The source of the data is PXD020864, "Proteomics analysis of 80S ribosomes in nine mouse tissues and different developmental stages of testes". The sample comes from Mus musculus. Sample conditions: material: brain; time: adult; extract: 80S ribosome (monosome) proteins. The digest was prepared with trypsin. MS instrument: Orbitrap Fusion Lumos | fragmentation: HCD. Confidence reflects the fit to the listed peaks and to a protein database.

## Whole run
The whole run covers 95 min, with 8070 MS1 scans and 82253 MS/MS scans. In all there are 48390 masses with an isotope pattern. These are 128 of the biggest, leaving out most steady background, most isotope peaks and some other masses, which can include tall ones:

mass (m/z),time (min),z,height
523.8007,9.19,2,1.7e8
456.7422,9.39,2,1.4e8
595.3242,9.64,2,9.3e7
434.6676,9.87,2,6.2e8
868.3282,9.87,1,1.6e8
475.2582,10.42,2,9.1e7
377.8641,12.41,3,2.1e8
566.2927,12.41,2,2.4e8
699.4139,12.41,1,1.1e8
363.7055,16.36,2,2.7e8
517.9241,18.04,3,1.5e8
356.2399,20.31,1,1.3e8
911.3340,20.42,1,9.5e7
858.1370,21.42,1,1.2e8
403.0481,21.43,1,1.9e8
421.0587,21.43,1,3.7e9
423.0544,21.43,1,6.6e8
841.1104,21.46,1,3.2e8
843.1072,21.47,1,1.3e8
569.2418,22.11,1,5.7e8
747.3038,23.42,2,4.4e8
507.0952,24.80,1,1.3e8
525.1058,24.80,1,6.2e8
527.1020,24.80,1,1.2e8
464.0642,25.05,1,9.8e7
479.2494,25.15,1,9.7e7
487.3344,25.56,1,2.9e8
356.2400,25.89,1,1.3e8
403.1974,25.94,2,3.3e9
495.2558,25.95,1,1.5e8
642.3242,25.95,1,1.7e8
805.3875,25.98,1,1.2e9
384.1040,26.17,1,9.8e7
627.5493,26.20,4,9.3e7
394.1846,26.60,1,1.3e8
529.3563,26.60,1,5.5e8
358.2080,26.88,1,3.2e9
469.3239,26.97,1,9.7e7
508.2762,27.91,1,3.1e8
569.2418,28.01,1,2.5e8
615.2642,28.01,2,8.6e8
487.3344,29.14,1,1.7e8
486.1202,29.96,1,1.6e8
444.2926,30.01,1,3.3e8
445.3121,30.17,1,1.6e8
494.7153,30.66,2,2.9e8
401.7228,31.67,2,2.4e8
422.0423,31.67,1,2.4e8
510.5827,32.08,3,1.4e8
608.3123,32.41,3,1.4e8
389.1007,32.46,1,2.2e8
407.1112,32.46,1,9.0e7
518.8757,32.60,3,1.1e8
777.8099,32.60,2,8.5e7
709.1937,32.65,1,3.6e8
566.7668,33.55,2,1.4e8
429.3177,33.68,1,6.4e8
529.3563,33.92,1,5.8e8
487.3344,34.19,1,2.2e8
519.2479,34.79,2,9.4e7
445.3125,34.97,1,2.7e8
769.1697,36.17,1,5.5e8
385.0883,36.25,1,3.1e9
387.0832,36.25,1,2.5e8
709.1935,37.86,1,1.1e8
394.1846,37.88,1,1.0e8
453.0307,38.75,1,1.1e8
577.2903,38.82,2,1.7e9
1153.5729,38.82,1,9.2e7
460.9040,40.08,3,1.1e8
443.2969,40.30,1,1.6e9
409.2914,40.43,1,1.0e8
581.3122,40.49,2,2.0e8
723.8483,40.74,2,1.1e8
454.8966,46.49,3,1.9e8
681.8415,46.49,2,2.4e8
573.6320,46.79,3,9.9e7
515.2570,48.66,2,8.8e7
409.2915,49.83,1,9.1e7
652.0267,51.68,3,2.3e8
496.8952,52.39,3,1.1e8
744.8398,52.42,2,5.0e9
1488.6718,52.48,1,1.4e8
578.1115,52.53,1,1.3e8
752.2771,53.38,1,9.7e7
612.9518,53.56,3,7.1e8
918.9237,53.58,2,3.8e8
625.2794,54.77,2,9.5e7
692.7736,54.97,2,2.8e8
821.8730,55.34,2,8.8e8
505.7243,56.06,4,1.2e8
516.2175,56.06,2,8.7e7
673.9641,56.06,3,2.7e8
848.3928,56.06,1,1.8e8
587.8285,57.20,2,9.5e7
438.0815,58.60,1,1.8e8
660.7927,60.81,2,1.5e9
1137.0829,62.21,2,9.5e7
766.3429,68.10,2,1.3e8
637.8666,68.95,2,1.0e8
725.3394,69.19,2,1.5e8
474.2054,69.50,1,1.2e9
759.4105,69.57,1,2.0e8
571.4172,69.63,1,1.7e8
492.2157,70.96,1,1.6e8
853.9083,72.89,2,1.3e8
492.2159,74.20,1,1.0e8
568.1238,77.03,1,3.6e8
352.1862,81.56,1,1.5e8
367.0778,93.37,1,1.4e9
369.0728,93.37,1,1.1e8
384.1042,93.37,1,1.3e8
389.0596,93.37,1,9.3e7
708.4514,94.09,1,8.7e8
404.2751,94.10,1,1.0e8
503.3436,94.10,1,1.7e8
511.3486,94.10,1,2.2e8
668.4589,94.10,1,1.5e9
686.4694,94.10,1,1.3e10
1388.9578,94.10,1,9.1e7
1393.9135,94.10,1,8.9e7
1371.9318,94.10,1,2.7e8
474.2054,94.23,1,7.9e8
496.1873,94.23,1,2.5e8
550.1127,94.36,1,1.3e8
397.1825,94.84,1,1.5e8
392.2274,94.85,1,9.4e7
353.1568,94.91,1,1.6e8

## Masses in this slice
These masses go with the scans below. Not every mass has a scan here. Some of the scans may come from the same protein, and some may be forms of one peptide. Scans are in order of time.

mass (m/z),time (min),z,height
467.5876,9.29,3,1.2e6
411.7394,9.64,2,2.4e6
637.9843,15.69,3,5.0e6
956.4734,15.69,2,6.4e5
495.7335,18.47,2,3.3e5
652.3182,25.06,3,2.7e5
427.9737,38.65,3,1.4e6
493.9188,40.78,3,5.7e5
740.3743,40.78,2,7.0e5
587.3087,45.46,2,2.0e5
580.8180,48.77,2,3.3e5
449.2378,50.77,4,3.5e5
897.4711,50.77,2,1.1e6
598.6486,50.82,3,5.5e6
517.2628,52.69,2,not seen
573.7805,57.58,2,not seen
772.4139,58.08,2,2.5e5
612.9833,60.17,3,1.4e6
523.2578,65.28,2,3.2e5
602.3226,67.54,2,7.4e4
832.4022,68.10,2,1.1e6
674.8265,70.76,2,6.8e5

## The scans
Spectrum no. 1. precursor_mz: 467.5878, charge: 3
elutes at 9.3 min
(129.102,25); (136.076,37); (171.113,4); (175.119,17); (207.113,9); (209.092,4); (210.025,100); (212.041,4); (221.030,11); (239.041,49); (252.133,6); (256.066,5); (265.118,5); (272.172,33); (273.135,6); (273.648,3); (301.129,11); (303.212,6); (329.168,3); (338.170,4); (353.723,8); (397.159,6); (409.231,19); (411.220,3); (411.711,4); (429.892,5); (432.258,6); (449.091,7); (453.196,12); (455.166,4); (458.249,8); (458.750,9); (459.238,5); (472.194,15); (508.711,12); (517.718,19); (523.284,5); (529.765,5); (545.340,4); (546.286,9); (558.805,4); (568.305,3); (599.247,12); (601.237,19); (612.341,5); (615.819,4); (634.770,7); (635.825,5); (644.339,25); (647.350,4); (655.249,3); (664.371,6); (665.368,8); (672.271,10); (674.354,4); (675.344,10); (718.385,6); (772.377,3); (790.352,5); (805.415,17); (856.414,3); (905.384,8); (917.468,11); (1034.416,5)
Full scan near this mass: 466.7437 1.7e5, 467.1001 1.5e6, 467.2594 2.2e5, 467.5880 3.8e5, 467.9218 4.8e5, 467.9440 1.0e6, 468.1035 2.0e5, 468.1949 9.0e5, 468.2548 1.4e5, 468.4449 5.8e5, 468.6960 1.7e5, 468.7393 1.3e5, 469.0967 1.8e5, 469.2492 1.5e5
Leading candidate: IGNAKGDEALEKR
Conf.: 90%
Ions assigned: y12²⁺ = 644.339 | y1 = 175.119 | y8 = 917.468 | y2 = 303.212 | y3 = 432.258 | y12³⁺ = 429.892 | y12-NH3²⁺ = 635.825 | y8²⁺ = 459.238 | y9²⁺ = 523.284 | b2 = 171.113 | y10²⁺ = 558.805 | y4 = 545.340 | y11²⁺ = 615.819 | b9 = 856.414
Looks chimeric with: HYNGEAYEDDEHHPR (4+, m/z 467.94): y2 = 272.172 | b2 = 301.129 | y3 = 409.231 | b4 = 472.194 | y4 = 546.286 | b5 = 601.237 | b6 = 672.271 | y7 = 905.384

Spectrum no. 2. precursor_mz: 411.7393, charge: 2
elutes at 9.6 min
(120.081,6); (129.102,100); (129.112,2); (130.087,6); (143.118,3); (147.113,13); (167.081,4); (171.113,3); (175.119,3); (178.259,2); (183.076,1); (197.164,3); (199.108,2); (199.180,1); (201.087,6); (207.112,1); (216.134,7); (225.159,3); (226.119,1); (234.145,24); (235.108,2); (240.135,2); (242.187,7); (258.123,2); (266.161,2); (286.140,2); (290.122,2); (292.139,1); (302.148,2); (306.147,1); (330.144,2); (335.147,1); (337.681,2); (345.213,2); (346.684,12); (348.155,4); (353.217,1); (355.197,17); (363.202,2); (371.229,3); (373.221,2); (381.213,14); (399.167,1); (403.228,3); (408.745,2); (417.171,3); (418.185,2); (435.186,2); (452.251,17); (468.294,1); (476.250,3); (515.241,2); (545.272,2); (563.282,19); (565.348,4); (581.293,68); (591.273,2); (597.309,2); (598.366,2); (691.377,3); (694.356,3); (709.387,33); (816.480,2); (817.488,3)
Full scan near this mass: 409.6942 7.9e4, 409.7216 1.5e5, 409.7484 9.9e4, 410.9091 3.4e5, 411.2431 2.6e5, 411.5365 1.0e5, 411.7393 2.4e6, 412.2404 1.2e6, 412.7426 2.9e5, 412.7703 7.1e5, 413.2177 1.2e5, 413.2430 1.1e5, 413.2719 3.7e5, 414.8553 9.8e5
Leading candidate: LKEAFSK
Conf.: 99%
Ions assigned: y1-H2O = 129.102 | y5 = 581.293 | y6 = 709.387 | y2 = 234.145 | y5-H2O = 563.282 | y6²⁺ = 355.197 | y4 = 452.251 | y3 = 381.213 | y1 = 147.113 | y6-NH3²⁺ = 346.684 | b2 = 242.187 | y2-H2O = 216.134 | int. EA = 201.087 | F immonium = 120.081 | y1-NH3 = 130.087 | int. EAF = 348.155 | y6-H2O = 691.377 | b3 = 371.229 | b2-NH3 = 225.159 | p-NH3²⁺ = 403.228 | int. KEAF = 476.250 | int. EAFS = 435.186 | int. EAF-H2O = 330.144 | y3-H2O = 363.202 | int. FS = 235.108 | int. FS-CO = 207.112 | b3-H2O = 353.217 | int. AFS = 306.147 | int. EA-H2O = 183.076

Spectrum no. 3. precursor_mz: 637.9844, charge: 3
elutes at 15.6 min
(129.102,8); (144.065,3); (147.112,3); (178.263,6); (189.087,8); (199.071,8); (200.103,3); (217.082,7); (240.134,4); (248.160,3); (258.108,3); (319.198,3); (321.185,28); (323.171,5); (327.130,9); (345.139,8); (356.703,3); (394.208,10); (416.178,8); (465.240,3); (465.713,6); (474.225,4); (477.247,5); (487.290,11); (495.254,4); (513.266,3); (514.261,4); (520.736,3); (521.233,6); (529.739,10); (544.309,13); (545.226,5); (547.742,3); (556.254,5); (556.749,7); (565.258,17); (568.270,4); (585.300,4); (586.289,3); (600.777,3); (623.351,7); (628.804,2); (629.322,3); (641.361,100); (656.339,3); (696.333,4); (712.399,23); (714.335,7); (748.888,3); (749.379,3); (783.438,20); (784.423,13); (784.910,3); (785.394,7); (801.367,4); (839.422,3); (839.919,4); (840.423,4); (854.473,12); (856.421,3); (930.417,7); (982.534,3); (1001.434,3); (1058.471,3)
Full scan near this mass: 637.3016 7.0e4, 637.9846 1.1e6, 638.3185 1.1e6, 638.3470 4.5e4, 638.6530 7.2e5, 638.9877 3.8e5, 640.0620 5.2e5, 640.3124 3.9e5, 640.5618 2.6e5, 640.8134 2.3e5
Leading candidate: DTQAEKQEQAAAPGPAATK
Conf.: 99%
Ions assigned: y7 = 641.361 | y7²⁺ = 321.185 | y8 = 712.399 | y9 = 783.438 | b10²⁺ = 565.258 | y6 = 544.309 | y10 = 854.473 | y5 = 487.290 | int. PGPAA = 394.208 | b9²⁺ = 529.739 | b3-H2O = 327.130 | b3 = 345.139 | a2 = 189.087 | b2-H2O = 199.071 | b4 = 416.178 | y1-H2O = 129.102 | b8 = 930.417 | b10-NH3²⁺ = 556.749 | b2 = 217.082 | y7-H2O = 623.351 | b8²⁺ = 465.713 | b9-NH3²⁺ = 521.233 | b5 = 545.226 | b10-H2O²⁺ = 556.254 | int. APGP = 323.171 | y17-NH3²⁺ isotope = 840.423 | int. AAP = 240.134 | b7 = 801.367 | int. KQEQ = 514.261 | y17-NH3²⁺ = 839.919 | int. PGPAAT = 495.254 | b9-H2O²⁺ = 520.736 | y3 = 319.198 | b11²⁺ = 600.777 | y17-H2O²⁺ = 839.422 | int. QE = 258.108 | y1 = 147.112 | y11 = 982.534 | b9 = 1058.471 | y2 = 248.160 | y15²⁺ = 748.888 | int. QA = 200.103 | y8²⁺ = 356.703

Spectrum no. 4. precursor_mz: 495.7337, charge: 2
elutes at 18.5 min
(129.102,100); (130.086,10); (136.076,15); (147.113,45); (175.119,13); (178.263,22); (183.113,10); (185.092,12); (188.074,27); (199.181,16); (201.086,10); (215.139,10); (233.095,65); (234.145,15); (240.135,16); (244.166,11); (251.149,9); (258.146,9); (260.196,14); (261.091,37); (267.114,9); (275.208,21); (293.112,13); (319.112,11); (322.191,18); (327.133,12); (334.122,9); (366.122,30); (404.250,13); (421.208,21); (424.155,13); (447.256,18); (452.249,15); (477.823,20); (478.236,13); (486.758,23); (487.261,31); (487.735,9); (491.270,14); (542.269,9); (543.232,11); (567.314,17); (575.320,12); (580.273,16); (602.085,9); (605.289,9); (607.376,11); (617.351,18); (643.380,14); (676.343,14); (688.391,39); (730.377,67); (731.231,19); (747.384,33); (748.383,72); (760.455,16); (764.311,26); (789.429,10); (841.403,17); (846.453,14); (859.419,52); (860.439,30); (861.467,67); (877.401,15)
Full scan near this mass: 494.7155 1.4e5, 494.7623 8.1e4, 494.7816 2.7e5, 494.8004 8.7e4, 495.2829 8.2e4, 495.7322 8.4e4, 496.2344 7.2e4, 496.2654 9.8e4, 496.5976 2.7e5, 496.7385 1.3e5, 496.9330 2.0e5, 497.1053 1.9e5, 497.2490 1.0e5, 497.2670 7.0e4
Leading candidate: MEYYEKK
Conf.: 99%
Ions assigned: y1-H2O = 129.102 | y5 = 730.377 | a2 = 233.095 | y6 = 859.419 | y1 = 147.113 | b2 = 261.091 | y2 = 275.208 | y6-H2O²⁺ = 421.208 | y4 = 567.314 | y6-H2O = 841.403 | Y immonium = 136.076 | y3 = 404.250 | b3 = 424.155 | y1-NH3 = 130.086

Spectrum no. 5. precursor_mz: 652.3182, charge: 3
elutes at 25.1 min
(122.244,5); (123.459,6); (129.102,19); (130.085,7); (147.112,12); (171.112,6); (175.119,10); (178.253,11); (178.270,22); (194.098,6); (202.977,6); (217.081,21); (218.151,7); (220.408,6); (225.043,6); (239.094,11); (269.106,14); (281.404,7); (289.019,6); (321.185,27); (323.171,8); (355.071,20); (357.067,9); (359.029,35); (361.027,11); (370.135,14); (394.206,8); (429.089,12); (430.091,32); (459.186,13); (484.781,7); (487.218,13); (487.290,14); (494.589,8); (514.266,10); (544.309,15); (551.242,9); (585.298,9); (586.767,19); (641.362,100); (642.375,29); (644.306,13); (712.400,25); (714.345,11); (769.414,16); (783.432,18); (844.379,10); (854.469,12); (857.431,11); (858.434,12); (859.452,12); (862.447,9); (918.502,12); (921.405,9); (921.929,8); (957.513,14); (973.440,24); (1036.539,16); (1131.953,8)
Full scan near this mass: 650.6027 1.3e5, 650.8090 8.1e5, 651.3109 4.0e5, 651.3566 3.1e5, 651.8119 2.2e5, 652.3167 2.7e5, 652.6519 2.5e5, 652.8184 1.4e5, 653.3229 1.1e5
Against scan 3, the neutral mass is about 43.00 Da heavier. Shared peaks include that scan's y1, y5, y6, y7, y7²⁺, y8, y9 and y10. Moved by the same mass, divided by the ion's charge: scan 3's b4 to 459.186, b7 to 844.379, b8 to 973.440, b8²⁺ to 487.218, b9²⁺ to 551.242.
Leading candidate: [Carbamyl]-DTQAEKQEQAAAPGPAATK
Conf.: 60%
Ions assigned: y7 = 641.362 | y7²⁺ = 321.185 | y8 = 712.400 | b8 = 973.440 | y1-H2O = 129.102 | b10²⁺ = 586.767 | y9 = 783.432 | y6 = 544.309 | y5 = 487.290 | b3-H2O = 370.135 | b8²⁺ = 487.218 | b4 = 459.186 | y10 = 854.469 | y1 = 147.112 | int. KQEQ = 514.266 | b7 = 844.379 | b9²⁺ = 551.242 | int. PGPAA = 394.206 | int. APGP = 323.171 | y1-NH3 = 130.085

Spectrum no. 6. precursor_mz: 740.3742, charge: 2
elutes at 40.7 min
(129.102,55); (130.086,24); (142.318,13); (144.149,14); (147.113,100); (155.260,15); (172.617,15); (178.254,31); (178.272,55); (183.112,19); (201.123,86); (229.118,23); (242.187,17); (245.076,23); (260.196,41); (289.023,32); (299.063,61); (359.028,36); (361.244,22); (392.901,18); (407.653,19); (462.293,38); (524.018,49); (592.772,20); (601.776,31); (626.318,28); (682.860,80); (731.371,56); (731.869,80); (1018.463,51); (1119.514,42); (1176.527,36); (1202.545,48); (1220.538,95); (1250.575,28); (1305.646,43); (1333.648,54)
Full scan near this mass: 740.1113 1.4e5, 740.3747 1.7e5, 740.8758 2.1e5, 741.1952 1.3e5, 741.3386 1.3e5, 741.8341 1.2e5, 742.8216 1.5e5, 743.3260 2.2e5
Leading candidate: DLNFERGGETTLK
Conf.: 99%
Ions assigned: y1 = 147.113 | b11 = 1220.538 | a2 = 201.123 | p-NH3²⁺ = 731.869 | y12²⁺ = 682.860 | p-H2O²⁺ = 731.371 | y1-H2O = 129.102 | b12 = 1333.648 | b9 = 1018.463 | b11-H2O = 1202.545 | a12 = 1305.646 | b10 = 1119.514 | y2 = 260.196 | y4 = 462.293 | b11-H2O²⁺ = 601.776 | y11²⁺ = 626.318 | y1-NH3 = 130.086 | b2 = 229.118 | y3 = 361.244 | y2-H2O = 242.187

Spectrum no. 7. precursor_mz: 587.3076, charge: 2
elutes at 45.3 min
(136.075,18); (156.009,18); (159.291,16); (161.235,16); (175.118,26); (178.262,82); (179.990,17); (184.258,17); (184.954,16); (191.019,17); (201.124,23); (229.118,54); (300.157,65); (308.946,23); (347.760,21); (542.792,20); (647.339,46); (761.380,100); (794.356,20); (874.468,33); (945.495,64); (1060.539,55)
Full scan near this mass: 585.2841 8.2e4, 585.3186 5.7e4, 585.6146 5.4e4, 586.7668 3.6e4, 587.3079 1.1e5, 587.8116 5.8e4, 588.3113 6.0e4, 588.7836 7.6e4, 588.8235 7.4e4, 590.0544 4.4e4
Leading candidate: IDALNTEELR
Conf.: 99%
Ions assigned: y6 = 761.380 | b3 = 300.157 | y8 = 945.495 | y9 = 1060.539 | b2 = 229.118 | y5 = 647.339 | y7 = 874.468 | y1 = 175.118 | a2 = 201.124

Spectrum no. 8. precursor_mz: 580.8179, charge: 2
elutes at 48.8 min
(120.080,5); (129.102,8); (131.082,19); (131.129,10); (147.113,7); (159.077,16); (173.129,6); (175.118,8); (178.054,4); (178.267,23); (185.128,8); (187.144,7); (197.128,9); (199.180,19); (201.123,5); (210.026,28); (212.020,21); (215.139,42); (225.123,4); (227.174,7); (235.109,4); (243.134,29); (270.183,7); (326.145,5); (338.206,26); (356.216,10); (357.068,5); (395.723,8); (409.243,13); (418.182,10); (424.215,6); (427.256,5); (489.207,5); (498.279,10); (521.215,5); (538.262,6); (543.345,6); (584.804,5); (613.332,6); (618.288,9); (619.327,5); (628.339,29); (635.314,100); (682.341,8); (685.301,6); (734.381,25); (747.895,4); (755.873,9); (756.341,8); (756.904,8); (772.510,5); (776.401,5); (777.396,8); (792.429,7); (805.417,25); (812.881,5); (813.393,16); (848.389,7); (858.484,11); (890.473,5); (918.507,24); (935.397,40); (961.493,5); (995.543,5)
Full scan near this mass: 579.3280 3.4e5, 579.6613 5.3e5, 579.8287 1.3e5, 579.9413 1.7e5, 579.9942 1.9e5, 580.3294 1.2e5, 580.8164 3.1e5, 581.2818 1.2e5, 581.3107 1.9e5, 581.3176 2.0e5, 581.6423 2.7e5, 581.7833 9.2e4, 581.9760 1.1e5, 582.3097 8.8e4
Leading candidate: ELLAVPNNYK
Conf.: 99%
Ions assigned: y5 = 635.314 | a2 = 215.139 | b2 = 243.134 | b3-H2O = 338.206 | y6 = 734.381 | y7 = 805.417 | y8 = 918.507 | int. LL-CO = 199.180 | b4-H2O = 409.243 | b3 = 356.216 | y5-NH3 = 618.288 | int. VP = 197.128 | y1-H2O = 129.102 | int. LA = 185.128 | y1 = 147.113 | int. LL = 227.174 | y3 = 424.215 | y4 = 538.262 | b4 = 427.256 | int. PNN = 326.145 | int. PNNY = 489.207 | b2-H2O = 225.123

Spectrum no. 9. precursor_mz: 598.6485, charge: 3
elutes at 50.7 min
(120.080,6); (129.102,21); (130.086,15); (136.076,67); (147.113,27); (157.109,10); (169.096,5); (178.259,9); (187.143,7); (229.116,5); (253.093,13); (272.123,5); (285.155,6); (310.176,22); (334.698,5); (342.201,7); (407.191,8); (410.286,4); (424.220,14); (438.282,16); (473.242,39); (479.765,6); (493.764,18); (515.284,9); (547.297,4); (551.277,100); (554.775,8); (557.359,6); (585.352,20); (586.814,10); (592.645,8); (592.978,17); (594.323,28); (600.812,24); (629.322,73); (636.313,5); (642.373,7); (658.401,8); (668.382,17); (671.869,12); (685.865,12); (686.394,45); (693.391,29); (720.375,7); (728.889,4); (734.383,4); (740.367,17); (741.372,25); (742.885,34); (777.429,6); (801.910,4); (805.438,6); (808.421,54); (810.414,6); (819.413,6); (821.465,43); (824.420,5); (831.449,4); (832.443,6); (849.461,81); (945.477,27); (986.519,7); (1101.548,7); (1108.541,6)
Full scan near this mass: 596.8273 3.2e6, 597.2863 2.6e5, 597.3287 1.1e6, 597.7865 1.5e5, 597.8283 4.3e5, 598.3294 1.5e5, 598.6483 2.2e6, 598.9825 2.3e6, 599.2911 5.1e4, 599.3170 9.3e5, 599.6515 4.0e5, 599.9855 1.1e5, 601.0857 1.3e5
Leading candidate: RPAIFTYHDVGLNYK
Conf.: 99%
Ions assigned: b9²⁺ = 551.277 | b7 = 849.461 | b11²⁺ = 629.322 | Y immonium = 136.076 | y7 = 808.421 | b6 = 686.394 | a7 = 821.465 | y8²⁺ = 473.242 | b13²⁺ = 742.885 | y6 = 693.391 | y5 = 594.323 | y8 = 945.477 | y1 = 147.113 | b10²⁺ = 600.812 | y2 = 310.176 | y1-H2O = 129.102 | b5 = 585.352 | b8²⁺ = 493.764 | b6-H2O = 668.382 | p-NH3³⁺ = 592.978 | b4 = 438.282 | y1-NH3 = 130.086 | y3 = 424.220 | int. HD = 253.093 | b12²⁺ = 685.865 | a6 = 658.401 | p-H2O³⁺ = 592.645 | y3-NH3 = 407.191 | y9²⁺ = 554.775 | b8 = 986.519 | b9 = 1101.548 | y14-H2O²⁺ = 810.414 | y9 = 1108.541 | F immonium = 120.080 | int. GLN = 285.155 | y14²⁺ = 819.413 | a5 = 557.359 | int. PA = 169.096 | b14²⁺ = 824.420 | b6-H2O²⁺ = 334.698 | int. DVG = 272.123 | b7-H2O = 831.449 | a4 = 410.286

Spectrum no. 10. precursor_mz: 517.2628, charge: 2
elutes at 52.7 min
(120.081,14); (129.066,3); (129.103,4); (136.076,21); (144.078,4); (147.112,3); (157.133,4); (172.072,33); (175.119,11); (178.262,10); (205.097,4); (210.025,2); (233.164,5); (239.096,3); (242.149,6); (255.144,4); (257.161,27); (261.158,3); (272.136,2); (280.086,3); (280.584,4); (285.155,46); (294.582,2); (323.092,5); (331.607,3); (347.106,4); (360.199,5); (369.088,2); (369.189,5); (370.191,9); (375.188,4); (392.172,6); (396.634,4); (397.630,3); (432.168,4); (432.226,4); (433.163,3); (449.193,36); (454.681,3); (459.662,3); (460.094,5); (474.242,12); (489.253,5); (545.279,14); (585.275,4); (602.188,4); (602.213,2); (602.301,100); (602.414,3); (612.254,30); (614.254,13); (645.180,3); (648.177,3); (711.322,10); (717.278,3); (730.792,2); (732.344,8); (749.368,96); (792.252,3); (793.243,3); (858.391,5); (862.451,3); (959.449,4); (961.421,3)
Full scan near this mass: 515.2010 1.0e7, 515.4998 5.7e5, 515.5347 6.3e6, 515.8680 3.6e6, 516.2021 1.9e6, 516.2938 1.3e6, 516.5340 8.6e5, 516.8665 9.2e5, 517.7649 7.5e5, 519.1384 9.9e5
Leading candidate: [Carbamyl]-GALFGANANR
Conf.: 90%
Ions assigned: y6 = 602.301 | y7 = 749.368 | b3 = 285.155 | b2 = 172.072 | a3 = 257.161 | F immonium = 120.081 | y5 = 545.279 | y4 = 474.242 | y1 = 175.119 | y7-NH3 = 732.344 | int. LF-CO = 233.164 | y3 = 360.199 | a2 = 144.078 | y7²⁺ = 375.188 | b4 = 432.226 | int. FG = 205.097 | y6-NH3 = 585.275 | y8 = 862.451 | int. LF = 261.158 | int. GA = 129.066 | y2-NH3 = 272.136

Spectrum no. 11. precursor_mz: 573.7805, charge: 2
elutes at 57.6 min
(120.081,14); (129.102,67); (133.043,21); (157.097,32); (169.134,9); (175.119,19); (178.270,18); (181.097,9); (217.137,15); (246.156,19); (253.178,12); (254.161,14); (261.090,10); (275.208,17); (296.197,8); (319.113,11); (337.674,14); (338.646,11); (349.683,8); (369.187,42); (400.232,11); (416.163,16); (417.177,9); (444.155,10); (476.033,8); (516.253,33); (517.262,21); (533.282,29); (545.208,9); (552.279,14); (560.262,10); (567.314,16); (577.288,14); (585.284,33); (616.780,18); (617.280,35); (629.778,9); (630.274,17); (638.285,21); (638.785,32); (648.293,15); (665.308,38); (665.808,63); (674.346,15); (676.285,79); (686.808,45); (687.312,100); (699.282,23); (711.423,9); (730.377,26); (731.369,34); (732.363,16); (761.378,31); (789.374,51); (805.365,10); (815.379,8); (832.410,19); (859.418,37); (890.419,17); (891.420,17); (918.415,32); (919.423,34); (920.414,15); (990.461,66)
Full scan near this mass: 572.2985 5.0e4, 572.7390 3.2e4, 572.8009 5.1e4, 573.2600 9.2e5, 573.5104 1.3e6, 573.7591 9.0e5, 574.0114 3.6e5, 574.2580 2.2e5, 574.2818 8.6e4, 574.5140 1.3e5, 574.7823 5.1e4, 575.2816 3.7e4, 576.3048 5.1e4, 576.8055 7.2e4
Relative to scan 4, this peptide measures about 156.09 Da heavier. Recurring here: that scan's y2, y4, y5 and y6. Shifted by that mass: that scan's b2 to 417.177 (b3 here).
Leading candidate: [Carbamyl]-IMEYYEKK
Conf.: 90%
Ions assigned: a1 = 129.102 | y7 = 990.461 | y6 = 859.418 | b1 = 157.097 | y5 = 730.377 | y2 = 275.208 | y4 = 567.314 | b3 = 417.177

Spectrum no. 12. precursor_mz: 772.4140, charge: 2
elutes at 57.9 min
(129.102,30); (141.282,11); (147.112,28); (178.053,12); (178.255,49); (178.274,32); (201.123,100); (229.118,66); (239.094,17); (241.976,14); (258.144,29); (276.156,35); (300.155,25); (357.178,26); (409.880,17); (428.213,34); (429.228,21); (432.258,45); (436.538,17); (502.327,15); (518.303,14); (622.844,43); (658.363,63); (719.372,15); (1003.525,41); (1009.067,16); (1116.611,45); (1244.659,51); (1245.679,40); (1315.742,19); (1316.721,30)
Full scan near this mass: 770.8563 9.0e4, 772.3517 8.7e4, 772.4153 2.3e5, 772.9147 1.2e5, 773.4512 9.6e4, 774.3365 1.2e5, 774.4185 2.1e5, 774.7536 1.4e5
Leading candidate: DLAGALDEKELIEK
Conf.: 99%
Ions assigned: a2 = 201.123 | b2 = 229.118 | y12²⁺ = 658.363 | y11 = 1244.659 | y9 = 1116.611 | y11²⁺ = 622.844 | y8 = 1003.525 | y2 = 276.156 | b5 = 428.213 | y1-H2O = 129.102 | y2-H2O = 258.144 | y1 = 147.112 | b4 = 357.178 | b3 = 300.155 | y4 = 502.327

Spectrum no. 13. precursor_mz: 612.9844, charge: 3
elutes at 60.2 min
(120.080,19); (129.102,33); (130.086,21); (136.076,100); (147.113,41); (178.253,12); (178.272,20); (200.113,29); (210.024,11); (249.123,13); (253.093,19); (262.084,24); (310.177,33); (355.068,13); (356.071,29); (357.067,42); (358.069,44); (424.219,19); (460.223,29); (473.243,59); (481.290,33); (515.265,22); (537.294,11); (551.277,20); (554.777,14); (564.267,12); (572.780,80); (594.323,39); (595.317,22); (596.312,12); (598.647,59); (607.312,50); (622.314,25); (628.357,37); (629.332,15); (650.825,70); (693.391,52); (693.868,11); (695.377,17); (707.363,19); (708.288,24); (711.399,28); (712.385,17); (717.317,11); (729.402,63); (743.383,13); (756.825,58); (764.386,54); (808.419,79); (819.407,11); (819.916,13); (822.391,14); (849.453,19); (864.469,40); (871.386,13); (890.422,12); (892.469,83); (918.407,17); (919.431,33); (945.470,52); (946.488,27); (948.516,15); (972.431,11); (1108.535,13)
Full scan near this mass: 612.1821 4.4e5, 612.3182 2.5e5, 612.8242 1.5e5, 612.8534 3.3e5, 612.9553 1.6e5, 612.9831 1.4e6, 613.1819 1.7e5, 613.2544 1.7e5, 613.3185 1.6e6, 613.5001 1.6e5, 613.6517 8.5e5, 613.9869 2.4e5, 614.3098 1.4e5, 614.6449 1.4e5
Compared with scan 9, this peptide measures about 43.01 Da heavier. The peaks in common include that scan's y5, y6, y7, y8, y8²⁺, y9, y9²⁺ and y14²⁺. Shifted by that mass, divided by the ion's charge: scan 9's b4 to 481.290, b5 to 628.357, b6 to 729.402, b7 to 892.469, b8²⁺ to 515.265.
Leading candidate: [Carbamyl]-RPAIFTYHDVGLNYK
Conf.: 60%
Ions assigned: Y immonium = 136.076 | b7 = 892.469 | b9²⁺ = 572.780 | y7 = 808.419 | b11²⁺ = 650.825 | b6 = 729.402 | y8²⁺ = 473.243 | b13²⁺ = 764.386 | y8 = 945.470 | y6 = 693.391 | p-NH3³⁺ = 607.312 | y1 = 147.113 | a7 = 864.469 | y5 = 594.323 | b5 = 628.357 | y1-H2O = 129.102 | b4 = 481.290 | y2 = 310.177 | b1 = 200.113 | b6-H2O = 711.399 | b10²⁺ = 622.314 | b8²⁺ = 515.265 | y1-NH3 = 130.086 | int. HD = 253.093 | F immonium = 120.080 | y3 = 424.219 | b12²⁺ = 707.363 | b6-NH3 = 712.385 | y9²⁺ = 554.777 | int. FT = 249.123 | y9 = 1108.535 | b9-NH3²⁺ = 564.267 | y14²⁺ = 819.407 | y4 = 537.294

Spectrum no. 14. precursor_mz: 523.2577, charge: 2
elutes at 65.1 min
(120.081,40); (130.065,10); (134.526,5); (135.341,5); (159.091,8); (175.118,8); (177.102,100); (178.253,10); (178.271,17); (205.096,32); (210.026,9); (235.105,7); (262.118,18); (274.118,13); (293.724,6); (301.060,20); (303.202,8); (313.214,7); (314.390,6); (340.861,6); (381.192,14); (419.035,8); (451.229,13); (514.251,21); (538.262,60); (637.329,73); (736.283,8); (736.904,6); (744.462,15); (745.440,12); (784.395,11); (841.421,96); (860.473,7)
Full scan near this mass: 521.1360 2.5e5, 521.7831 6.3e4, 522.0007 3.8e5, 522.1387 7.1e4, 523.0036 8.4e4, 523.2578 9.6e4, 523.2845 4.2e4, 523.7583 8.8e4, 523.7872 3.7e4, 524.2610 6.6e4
Leading candidate: GFGFVSFER
Conf.: 99%
Ions assigned: a2 = 177.102 | y7 = 841.421 | y5 = 637.329 | y4 = 538.262 | F immonium = 120.081 | b2 = 205.096 | p-H2O²⁺ = 514.251 | b3 = 262.118 | y3 = 451.229 | y6 = 784.395 | y1 = 175.118

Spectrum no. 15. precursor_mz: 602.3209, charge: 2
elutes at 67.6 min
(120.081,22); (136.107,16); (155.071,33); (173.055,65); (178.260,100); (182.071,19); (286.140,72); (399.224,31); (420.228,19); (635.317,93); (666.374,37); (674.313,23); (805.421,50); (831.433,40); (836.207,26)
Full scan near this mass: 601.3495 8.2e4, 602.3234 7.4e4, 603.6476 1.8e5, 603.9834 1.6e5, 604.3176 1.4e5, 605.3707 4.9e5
Against scan 8, the neutral mass is about 43.01 Da heavier. Shared peaks include scan 8's y5 and y7. Moved by the same mass: scan 8's b2 to 286.140, b3 to 399.224.
Leading candidate: [Carbamyl]-ELLAVPNNYK
Conf.: 90%
Ions assigned: y5 = 635.317 | b2 = 286.140 | b1 = 173.055 | y7 = 805.421 | b6 = 666.374 | b3 = 399.224

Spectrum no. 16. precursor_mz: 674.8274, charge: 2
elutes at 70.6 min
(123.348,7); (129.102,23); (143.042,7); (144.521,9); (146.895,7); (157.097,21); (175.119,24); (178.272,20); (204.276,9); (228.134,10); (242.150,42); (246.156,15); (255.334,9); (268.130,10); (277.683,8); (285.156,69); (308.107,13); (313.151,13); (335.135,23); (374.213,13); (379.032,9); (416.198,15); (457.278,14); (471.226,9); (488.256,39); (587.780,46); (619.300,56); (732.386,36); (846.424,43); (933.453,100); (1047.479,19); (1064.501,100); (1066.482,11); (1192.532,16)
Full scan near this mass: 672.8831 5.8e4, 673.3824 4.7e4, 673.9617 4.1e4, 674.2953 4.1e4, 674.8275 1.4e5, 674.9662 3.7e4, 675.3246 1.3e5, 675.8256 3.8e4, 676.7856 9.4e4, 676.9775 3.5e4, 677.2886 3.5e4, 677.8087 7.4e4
Leading candidate: [Carbamyl]-IQMSNLMNQAR
Conf.: 90%
Ions assigned: y8 = 933.453 | y9 = 1064.501 | b2 = 285.156 | y5 = 619.300 | y10-H2O²⁺ = 587.780 | y7 = 846.424 | y4 = 488.256 | y6 = 732.386 | y1 = 175.119 | a1 = 129.102 | b1 = 157.097 | y9-NH3 = 1047.479 | b3 = 416.198 | y2 = 246.156 | y3 = 374.213 | int. NL = 228.134 | b2-NH3 = 268.130 | y4-NH3 = 471.226

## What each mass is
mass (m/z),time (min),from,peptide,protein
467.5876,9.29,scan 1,IGNAKGDEALEKR,Psat1
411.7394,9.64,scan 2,LKEAFSK,Aqp4
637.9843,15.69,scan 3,DTQAEKQEQAAAPGPAATK,Cend1
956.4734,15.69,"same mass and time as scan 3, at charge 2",DTQAEKQEQAAAPGPAATK,Cend1
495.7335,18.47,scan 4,MEYYEKK,Atp6v1e1
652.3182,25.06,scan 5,[Carbamyl]-DTQAEKQEQAAAPGPAATK (uncertain),"Cend1, if the peptide is right"
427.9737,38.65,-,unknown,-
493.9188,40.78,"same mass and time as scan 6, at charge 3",DLNFERGGETTLK,Ndrg2
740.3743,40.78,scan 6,DLNFERGGETTLK,Ndrg2
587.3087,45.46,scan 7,IDALNTEELR,Oxr1
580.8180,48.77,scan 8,ELLAVPNNYK,Psat1
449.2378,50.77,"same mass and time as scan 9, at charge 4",RPAIFTYHDVGLNYK,Ndrg2
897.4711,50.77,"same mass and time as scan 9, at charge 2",RPAIFTYHDVGLNYK,Ndrg2
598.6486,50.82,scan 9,RPAIFTYHDVGLNYK,Ndrg2
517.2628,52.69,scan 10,[Carbamyl]-GALFGANANR,Atp6v1e1
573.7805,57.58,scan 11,[Carbamyl]-IMEYYEKK,Atp6v1e1
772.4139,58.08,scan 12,DLAGALDEKELIEK,Arl8a
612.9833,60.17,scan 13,[Carbamyl]-RPAIFTYHDVGLNYK (uncertain),"Ndrg2, if the peptide is right"
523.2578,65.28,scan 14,GFGFVSFER,Pabpc1
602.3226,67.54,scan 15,[Carbamyl]-ELLAVPNNYK,Psat1
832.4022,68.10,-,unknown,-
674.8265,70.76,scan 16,[Carbamyl]-IQMSNLMNQAR,Atp6v1e1

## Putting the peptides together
- Scans 1, 8 and 15: 2 peptides of Phosphoserine aminotransferase (Psat1, Q99K85). These scans cover residues 62-71 and 307-319 of its 370 residues.
- Scans 4, 10, 11 and 16: 4 peptides of V-type proton ATPase subunit E 1 (Atp6v1e1, P50518). These scans cover residues 53-60, 70-80 and 213-222 of its 226 residues.
- Scans 6 and 9: 2 peptides of Protein NDRG2 (Ndrg2, Q9QYG0). These scans cover residues 62-76 and 242-254 of its 371 residues. Scan 13 may belong here too.